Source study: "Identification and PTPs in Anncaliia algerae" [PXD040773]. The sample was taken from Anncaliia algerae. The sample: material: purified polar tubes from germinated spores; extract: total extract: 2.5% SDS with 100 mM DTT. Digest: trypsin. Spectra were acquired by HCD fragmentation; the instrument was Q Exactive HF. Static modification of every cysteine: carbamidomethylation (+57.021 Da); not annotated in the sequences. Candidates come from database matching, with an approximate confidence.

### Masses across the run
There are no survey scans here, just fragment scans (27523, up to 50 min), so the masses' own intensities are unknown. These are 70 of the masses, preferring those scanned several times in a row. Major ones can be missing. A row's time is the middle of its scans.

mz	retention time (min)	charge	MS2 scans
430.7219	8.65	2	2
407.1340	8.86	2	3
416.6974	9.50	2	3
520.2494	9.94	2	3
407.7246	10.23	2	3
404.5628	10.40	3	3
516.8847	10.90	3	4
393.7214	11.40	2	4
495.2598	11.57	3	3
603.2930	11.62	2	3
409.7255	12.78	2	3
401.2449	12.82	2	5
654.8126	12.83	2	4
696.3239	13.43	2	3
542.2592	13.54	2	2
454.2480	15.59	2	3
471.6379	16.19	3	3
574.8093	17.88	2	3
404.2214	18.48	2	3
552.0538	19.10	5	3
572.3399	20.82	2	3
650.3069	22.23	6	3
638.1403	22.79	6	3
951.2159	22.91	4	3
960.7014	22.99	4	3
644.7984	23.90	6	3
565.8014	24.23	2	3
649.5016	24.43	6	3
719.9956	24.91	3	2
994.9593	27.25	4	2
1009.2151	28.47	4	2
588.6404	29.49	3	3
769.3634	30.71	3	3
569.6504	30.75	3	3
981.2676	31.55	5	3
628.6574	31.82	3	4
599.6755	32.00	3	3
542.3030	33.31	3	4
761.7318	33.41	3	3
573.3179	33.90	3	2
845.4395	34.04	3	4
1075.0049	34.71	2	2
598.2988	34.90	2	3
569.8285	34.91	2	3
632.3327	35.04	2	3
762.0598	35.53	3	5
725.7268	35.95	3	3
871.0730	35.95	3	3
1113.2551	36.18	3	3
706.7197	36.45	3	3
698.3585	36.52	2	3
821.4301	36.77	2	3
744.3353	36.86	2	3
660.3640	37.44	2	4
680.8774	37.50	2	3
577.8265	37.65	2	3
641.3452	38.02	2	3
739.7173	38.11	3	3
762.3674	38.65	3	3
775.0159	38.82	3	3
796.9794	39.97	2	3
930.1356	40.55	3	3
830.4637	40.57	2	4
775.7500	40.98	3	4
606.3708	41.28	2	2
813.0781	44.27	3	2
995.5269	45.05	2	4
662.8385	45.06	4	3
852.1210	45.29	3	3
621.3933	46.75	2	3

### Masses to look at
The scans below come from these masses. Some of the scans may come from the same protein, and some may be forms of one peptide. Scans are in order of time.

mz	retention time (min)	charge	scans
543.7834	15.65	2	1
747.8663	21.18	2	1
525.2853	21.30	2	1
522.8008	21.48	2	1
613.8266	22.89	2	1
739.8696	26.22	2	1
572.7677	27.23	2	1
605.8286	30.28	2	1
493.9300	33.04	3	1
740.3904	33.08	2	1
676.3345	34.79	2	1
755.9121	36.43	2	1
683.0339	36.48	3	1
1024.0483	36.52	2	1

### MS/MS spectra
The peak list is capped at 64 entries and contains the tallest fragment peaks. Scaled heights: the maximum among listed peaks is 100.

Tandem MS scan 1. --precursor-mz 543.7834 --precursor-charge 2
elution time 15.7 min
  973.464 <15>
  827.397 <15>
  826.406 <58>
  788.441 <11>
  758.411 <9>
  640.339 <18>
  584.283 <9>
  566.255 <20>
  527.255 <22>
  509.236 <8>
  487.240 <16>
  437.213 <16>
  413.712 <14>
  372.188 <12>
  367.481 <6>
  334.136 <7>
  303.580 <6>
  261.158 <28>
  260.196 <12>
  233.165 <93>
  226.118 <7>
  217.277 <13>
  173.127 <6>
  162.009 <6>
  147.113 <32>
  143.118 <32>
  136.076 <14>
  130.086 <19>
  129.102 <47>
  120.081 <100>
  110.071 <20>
What each peak is:
147.113 y1 +K
527.255 y4 +HEN
640.339 y5 +I
973.464 y8 +FGE
487.240 y8^2
261.158 b2 +LF
826.406 b7
413.712 b7^2
129.102 y1-H2O
130.086 y1-NH3
372.188 y3-H2O
233.165 a2
334.136 FGE internal
437.213 GEIH internal
509.236 EIHE internal
110.071 H immonium
120.081 F immonium
Likeliest peptide: LFGEIHENK [firm]
Protein: asparagine--tRNA ligase (H312_01055, A0A059F2Z9)

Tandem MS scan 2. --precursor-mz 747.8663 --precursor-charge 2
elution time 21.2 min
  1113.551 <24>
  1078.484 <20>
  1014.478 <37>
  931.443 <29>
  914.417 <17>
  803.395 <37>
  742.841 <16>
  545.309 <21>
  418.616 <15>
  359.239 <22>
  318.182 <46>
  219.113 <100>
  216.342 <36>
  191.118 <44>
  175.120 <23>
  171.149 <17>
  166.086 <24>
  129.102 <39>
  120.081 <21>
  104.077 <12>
What each peak is:
175.120 y1 +R
359.239 y3 +AI
545.309 y5 +GE
803.395 y7 +EE
931.443 y8 +Q
1078.484 y9 +M(ox)
219.113 b2 +AF
318.182 b3 +V
914.417 y8-NH3
1113.551 y10-CH4SO
191.118 a2
120.081 F immonium
Likeliest peptide: AFVVM(ox)QEEGEAIR [firm]
Protein: Ribosomal protein L23/L25 N-terminal domain-containing protein (H312_03239, A0A059EWS7)

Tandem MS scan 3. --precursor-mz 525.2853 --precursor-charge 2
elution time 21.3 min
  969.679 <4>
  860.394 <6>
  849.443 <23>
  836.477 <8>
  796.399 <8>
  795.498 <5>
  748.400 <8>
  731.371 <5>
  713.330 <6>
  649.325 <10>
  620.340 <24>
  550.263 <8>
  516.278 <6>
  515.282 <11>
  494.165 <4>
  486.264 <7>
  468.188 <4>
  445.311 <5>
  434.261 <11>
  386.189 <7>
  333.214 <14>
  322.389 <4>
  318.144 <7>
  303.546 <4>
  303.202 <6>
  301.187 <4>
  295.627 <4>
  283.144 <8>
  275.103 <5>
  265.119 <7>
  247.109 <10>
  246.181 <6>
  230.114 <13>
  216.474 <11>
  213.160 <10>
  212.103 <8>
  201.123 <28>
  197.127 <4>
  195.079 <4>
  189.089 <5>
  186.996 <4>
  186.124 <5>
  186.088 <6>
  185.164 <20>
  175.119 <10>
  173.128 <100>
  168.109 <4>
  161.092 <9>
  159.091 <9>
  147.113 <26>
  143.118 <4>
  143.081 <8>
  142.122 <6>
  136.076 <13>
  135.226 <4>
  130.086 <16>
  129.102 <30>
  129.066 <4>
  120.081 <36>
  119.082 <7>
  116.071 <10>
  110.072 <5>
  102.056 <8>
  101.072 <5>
What each peak is:
147.113 y1 +K
246.181 y2 +V
333.214 y3 +S
434.261 y4 +T
620.340 y5 +W
748.400 y6 +Q
849.443 y7 +T
201.123 b2 +SL
129.102 y1-H2O
130.086 y1-NH3
731.371 y6-NH3
173.128 a2
516.278 prec-H2O^2
161.092 TS-CO internal
189.089 TS internal
212.103 TQ-H2O internal
230.114 TQ internal
101.072 Q immonium
159.091 W immonium
Likeliest peptide: SLTQWTSVK [firm]
Protein: asparagine--tRNA ligase (H312_01055, A0A059F2Z9)

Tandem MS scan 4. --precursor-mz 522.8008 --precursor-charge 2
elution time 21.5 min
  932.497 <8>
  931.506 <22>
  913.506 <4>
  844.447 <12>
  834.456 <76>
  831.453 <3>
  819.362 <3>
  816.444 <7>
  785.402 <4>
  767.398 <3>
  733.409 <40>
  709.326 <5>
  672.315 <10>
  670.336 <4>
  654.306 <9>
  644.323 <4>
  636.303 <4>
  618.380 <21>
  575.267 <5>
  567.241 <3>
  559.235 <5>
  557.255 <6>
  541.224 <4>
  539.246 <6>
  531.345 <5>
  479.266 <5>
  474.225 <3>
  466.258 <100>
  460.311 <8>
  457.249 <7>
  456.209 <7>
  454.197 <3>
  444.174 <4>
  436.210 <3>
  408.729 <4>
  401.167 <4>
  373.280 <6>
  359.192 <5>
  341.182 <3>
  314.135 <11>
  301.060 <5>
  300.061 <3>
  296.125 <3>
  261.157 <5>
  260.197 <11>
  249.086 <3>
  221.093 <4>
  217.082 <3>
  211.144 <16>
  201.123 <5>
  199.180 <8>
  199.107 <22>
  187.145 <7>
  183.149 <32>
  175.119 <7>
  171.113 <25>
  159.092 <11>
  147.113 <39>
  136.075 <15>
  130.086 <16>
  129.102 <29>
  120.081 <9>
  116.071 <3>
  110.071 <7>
What each peak is:
147.113 y1 +K
260.197 y2 +I
373.280 y3 +L
460.311 y4 +S
531.345 y5 +A
618.380 y6 +S
733.409 y7 +D
834.456 y8 +T
931.506 y9 +P
466.258 y9^2
211.144 b2 +LP
672.315 b7
785.402 b8 +L
129.102 y1-H2O
130.086 y1-NH3
816.444 y8-H2O
408.729 y8-H2O^2
913.506 y9-H2O
457.249 y9-H2O^2
654.306 b7-H2O
767.398 b8-H2O
183.149 a2
644.323 a7
171.113 PT-CO internal
199.107 PT internal
201.123 SL internal
217.082 TD internal
296.125 PTD-H2O internal
314.135 PTD internal
359.192 SASL internal
401.167 PTDS internal
559.235 PTDSAS internal
Likeliest peptide: LPTDSASLIK [firm]
Protein: Ribosomal protein L23/L25 N-terminal domain-containing protein (H312_03239, A0A059EWS7)

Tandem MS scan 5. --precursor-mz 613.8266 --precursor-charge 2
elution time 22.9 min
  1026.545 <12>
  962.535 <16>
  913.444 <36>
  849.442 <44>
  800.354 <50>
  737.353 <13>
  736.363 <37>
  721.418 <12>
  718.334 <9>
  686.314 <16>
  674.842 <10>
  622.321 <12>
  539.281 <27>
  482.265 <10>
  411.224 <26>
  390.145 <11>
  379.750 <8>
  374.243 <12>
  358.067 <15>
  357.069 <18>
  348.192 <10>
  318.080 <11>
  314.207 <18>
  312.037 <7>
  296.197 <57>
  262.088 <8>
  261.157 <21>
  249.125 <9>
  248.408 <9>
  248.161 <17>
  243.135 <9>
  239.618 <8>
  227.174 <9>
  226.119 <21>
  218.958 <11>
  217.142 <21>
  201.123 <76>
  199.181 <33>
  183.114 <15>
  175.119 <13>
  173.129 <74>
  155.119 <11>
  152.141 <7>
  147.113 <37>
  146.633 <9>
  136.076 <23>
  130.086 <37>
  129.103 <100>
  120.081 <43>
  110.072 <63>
What each peak is:
147.113 y1 +K
248.161 y2 +T
411.224 y3 +Y
482.265 y4 +A
539.281 y5 +G
686.314 y6 +M(ox)
800.354 y7 +N
913.444 y8 +L
1026.545 y9 +I
201.123 b2 +LS
314.207 b3 +I
129.103 y1-H2O
130.086 y1-NH3
622.321 y6-CH4SO
736.363 y7-CH4SO
849.442 y8-CH4SO
962.535 y9-CH4SO
183.114 b2-H2O
296.197 b3-H2O
173.129 a2
199.181 IL-CO internal
227.174 IL internal
262.088 NM(ox) internal
390.145 NM(ox)GA internal
136.076 Y immonium
Likeliest peptide: LSILNM(ox)GAYTK [firm]
Protein: asparagine--tRNA ligase (H312_01055, A0A059F2Z9)

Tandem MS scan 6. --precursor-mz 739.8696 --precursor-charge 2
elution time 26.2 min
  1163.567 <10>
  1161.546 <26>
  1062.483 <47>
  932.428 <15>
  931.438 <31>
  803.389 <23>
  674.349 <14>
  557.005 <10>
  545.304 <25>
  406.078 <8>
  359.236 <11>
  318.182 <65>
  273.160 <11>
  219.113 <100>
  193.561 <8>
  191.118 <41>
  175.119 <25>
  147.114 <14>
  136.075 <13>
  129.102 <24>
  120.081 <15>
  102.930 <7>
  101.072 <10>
Compared with scan 2, the neutral mass is about 15.99 Da lighter. Shared peaks include that scan's b2, b3, y1, y3, y5, y7 and y8. Moved by the same mass: that scan's y9 to 1062.483.
What each peak is:
175.119 y1 +R
359.236 y3 +AI
545.304 y5 +GE
674.349 y6 +E
803.389 y7 +E
931.438 y8 +Q
1062.483 y9 +M
1161.546 y10 +V
219.113 b2 +AF
318.182 b3 +V
191.118 a2
101.072 Q immonium
120.081 F immonium
Likeliest peptide: AFVVMQEEGEAIR [firm]
Protein: Ribosomal protein L23/L25 N-terminal domain-containing protein (H312_03239, A0A059EWS7)

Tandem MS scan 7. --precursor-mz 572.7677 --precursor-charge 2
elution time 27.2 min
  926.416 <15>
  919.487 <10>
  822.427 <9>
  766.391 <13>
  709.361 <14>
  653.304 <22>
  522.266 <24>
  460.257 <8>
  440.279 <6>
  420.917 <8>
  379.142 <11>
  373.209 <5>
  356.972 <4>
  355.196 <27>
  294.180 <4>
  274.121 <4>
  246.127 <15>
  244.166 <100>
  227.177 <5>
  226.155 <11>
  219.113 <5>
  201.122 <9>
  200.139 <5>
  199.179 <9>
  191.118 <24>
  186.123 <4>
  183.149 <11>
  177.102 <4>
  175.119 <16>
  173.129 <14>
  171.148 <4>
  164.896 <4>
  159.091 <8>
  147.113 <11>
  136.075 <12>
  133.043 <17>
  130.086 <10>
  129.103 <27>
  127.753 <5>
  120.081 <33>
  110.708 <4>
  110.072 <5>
What each peak is:
175.119 y1 +R
522.266 y4 +PSY
653.304 y5 +M
766.391 y6 +I
926.416 y7 +C
219.113 b2 +AF
379.142 b3 +C
191.118 a2
120.081 F immonium
133.043 C(cam) immonium
136.075 Y immonium
Likeliest peptide: AFCIMPSYR [firm]
Protein: asparagine--tRNA ligase (H312_01055, A0A059F2Z9)

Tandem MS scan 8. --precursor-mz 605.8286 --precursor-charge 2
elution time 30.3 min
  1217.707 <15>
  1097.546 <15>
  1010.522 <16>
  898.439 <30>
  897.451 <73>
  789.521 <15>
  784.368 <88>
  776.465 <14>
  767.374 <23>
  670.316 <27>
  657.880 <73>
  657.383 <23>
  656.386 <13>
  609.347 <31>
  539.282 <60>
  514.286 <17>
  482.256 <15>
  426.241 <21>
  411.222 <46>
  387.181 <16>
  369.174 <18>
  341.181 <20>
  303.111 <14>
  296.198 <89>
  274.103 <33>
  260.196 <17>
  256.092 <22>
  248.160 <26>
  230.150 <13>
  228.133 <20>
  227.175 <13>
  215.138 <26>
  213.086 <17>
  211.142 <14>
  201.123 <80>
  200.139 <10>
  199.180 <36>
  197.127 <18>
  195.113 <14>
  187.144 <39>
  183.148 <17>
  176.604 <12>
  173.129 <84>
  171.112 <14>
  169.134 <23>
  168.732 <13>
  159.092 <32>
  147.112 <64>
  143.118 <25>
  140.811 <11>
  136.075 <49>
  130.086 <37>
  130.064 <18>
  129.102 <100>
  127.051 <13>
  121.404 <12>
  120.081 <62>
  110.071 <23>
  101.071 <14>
Compared with scan 5, this peptide measures about 16.00 Da lighter. Shared peaks include scan 5's b2, y1, y2, y3, y4 and y5. Moved by the same mass: that scan's y6 to 670.316, y7 to 784.368, y8 to 897.451.
What each peak is:
147.112 y1 +K
248.160 y2 +T
411.222 y3 +Y
482.256 y4 +A
539.282 y5 +G
670.316 y6 +M
784.368 y7 +N
897.451 y8 +L
1010.522 y9 +I
1097.546 y10 +S
201.123 b2 +LS
129.102 y1-H2O
130.086 y1-NH3
230.150 y2-H2O
296.198 b3-H2O
173.129 a2
199.180 IL-CO internal
200.139 LN-CO internal
227.175 IL internal
228.133 LN internal
303.111 NMG internal
136.075 Y immonium
Likeliest peptide: LSILNMGAYTK [firm]
Protein: asparagine--tRNA ligase (H312_01055, A0A059F2Z9)

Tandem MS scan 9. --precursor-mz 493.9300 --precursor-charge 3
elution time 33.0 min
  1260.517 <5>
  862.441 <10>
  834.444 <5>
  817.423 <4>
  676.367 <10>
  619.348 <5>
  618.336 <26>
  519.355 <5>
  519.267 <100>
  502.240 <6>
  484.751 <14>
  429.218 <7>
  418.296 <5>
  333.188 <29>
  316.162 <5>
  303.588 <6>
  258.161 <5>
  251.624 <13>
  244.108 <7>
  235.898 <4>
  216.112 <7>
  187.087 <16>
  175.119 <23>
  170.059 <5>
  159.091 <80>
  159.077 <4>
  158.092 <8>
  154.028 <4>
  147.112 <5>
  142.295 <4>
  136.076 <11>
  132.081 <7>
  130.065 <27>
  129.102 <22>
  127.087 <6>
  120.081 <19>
What each peak is:
175.119 y1 +R
333.188 y3 +SA
519.267 y4 +W
618.336 y5 +V
619.348 b5
676.367 b6 +G
862.441 b7 +W
158.092 y1-NH3
316.162 y3-NH3
502.240 y4-NH3
251.624 y4-NH3^2
159.077 SA internal
216.112 GW-CO internal
244.108 GW internal
120.081 F immonium
159.091 W immonium
Likeliest peptide: KIETFGWVWSAR [firm]
Protein: asparagine--tRNA ligase (H312_01055, A0A059F2Z9)

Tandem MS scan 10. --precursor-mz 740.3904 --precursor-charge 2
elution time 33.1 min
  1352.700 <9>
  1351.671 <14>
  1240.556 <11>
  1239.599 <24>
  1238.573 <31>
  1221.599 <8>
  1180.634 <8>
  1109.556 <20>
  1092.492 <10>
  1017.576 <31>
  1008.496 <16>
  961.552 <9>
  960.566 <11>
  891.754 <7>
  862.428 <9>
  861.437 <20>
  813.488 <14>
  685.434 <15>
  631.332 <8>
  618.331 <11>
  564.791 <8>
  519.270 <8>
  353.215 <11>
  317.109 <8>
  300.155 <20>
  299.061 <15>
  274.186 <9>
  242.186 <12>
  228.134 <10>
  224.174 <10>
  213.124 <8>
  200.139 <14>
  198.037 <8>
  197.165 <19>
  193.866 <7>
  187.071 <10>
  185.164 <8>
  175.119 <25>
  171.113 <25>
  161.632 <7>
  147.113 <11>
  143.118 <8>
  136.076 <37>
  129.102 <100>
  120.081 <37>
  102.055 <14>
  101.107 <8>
The same neutral mass as scan 9, at another charge and at about the same time. The peaks in common include scan 9's y1, y4 and y5.
What each peak is:
175.119 y1 +R
519.270 y4 +WSA
618.331 y5 +V
861.437 y7 +GW
1008.496 y8 +F
1109.556 y9 +T
1238.573 y10 +E
1351.671 y11 +I
242.186 b2 +KI
224.174 b2-H2O
353.215 b3-H2O
101.107 a1
102.055 E immonium
120.081 F immonium
Likeliest peptide: KIETFGWVWSAR [firm]
Protein: asparagine--tRNA ligase (H312_01055, A0A059F2Z9)
Probable co-eluting peptide: LGEYGFQNALIVR (2+, m/z 740.40): b2 171.113, y2 274.186, b3 300.155, y6 685.434, y7 813.488, y8 960.566, y9 1017.576

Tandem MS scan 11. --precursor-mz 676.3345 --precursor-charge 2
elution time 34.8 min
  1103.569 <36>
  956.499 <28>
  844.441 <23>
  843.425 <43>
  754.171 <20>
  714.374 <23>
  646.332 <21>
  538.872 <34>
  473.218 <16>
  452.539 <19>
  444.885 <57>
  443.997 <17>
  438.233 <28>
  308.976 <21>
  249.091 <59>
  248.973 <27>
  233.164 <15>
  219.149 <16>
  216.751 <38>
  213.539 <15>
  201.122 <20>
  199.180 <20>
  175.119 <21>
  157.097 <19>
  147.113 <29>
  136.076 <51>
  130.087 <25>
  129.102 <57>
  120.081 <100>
What each peak is:
147.113 y1 +K
438.233 y4 +SGF
714.374 y6 +LY
843.425 y7 +E
956.499 y8 +I
1103.569 y9 +F
249.091 b2 +M(ox)T
129.102 y1-H2O
130.087 y1-NH3
120.081 F immonium
136.076 Y immonium
Likeliest peptide: M(ox)TFIELYSGFK [firm]
Protein: asparagine--tRNA ligase (H312_01055, A0A059F2Z9)

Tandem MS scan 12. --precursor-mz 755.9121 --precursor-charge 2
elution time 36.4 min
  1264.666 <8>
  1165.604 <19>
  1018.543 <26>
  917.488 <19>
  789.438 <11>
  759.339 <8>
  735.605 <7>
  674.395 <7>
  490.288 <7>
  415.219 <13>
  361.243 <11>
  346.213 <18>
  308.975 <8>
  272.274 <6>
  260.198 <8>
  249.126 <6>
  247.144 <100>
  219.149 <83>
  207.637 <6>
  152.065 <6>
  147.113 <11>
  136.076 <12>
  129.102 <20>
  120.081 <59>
What each peak is:
147.113 y1 +K
260.198 y2 +L
361.243 y3 +T
490.288 y4 +E
789.438 y7 +DAI
917.488 y9 +GA
1018.543 y10 +T
1165.604 y11 +F
1264.666 y12 +V
247.144 b2 +VF
346.213 b3 +V
129.102 y1-H2O
219.149 a2
249.126 FT internal
415.219 AIET internal
120.081 F immonium
Likeliest peptide: VFVFTGADAIETLK [firm]
Protein: Translocation protein SEC62 (H312_02283, A0A059EZF9)

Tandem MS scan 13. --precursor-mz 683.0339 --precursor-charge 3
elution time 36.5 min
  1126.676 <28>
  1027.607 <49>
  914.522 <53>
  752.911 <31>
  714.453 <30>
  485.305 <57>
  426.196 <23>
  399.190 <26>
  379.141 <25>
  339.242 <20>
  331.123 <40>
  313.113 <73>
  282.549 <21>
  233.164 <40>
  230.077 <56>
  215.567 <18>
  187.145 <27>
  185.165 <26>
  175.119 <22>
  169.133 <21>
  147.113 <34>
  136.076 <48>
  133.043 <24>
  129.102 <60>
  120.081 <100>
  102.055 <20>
What each peak is:
147.113 y1 +K
485.305 y4 +PQI
714.453 y6 +TK
914.522 y8 +EA
1027.607 y9 +I
1126.676 y10 +V
752.911 y13^2 +FAC
230.077 b2 +DN
331.123 b3 +T
129.102 y1-H2O
313.113 b3-H2O
426.196 b4-H2O
379.141 FAC internal
102.055 E immonium
120.081 F immonium
133.043 C(cam) immonium
Likeliest peptide: DNTLVFACVIEATKPQIK [firm]
Protein: Ribosomal protein L23/L25 N-terminal domain-containing protein (H312_03239, A0A059EWS7)

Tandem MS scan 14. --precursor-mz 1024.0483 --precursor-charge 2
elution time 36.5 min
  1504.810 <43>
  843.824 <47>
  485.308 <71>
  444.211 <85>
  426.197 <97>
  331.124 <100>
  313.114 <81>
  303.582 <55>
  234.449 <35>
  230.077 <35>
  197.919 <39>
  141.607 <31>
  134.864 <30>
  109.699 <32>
The same neutral mass as scan 13, at another charge and at about the same time. Recurring here: that scan's b2, b3 and y4.
What each peak is:
485.308 y4
1504.810 y13
230.077 b2 +DN
331.124 b3 +T
444.211 b4 +L
313.114 b3-H2O
426.197 b4-H2O
Likeliest peptide: DNTLVFACVIEATKPQIK [good]
Protein: Ribosomal protein L23/L25 N-terminal domain-containing protein (H312_03239, A0A059EWS7)

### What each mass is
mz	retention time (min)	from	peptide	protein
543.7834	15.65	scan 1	LFGEIHENK	asparagine--tRNA ligase (A0A059F2Z9)
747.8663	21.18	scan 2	AFVVM(ox)QEEGEAIR	Ribosomal protein L23/L25 N-terminal domain-containing protein (A0A059EWS7)
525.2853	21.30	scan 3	SLTQWTSVK	asparagine--tRNA ligase (A0A059F2Z9)
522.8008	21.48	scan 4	LPTDSASLIK	Ribosomal protein L23/L25 N-terminal domain-containing protein (A0A059EWS7)
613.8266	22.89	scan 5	LSILNM(ox)GAYTK	asparagine--tRNA ligase (A0A059F2Z9)
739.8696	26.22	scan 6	AFVVMQEEGEAIR	Ribosomal protein L23/L25 N-terminal domain-containing protein (A0A059EWS7)
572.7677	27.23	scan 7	AFCIMPSYR	asparagine--tRNA ligase (A0A059F2Z9)
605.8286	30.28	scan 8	LSILNMGAYTK	asparagine--tRNA ligase (A0A059F2Z9)
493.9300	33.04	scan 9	KIETFGWVWSAR	asparagine--tRNA ligase (A0A059F2Z9)
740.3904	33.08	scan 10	KIETFGWVWSAR	asparagine--tRNA ligase (A0A059F2Z9)
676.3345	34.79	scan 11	M(ox)TFIELYSGFK	asparagine--tRNA ligase (A0A059F2Z9)
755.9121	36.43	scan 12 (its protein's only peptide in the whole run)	VFVFTGADAIETLK	Translocation protein SEC62 (A0A059EZF9) (rests on one peptide)
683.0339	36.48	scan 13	DNTLVFACVIEATKPQIK	Ribosomal protein L23/L25 N-terminal domain-containing protein (A0A059EWS7)
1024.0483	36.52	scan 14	DNTLVFACVIEATKPQIK	Ribosomal protein L23/L25 N-terminal domain-containing protein (A0A059EWS7)

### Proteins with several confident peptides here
- Scans 1, 3, 5, 7, 8, 9, 10 and 11: 6 peptides of asparagine--tRNA ligase (H312_01055, A0A059F2Z9). These scans cover residues 18-28, 42-53, 58-68, 80-97 and 216-224 of its 446 residues.
- Scans 2, 4, 6, 13 and 14: 3 peptides of Ribosomal protein L23/L25 N-terminal domain-containing protein (H312_03239, A0A059EWS7). These scans cover residues 19-28, 43-60 and 86-98 of its 106 residues.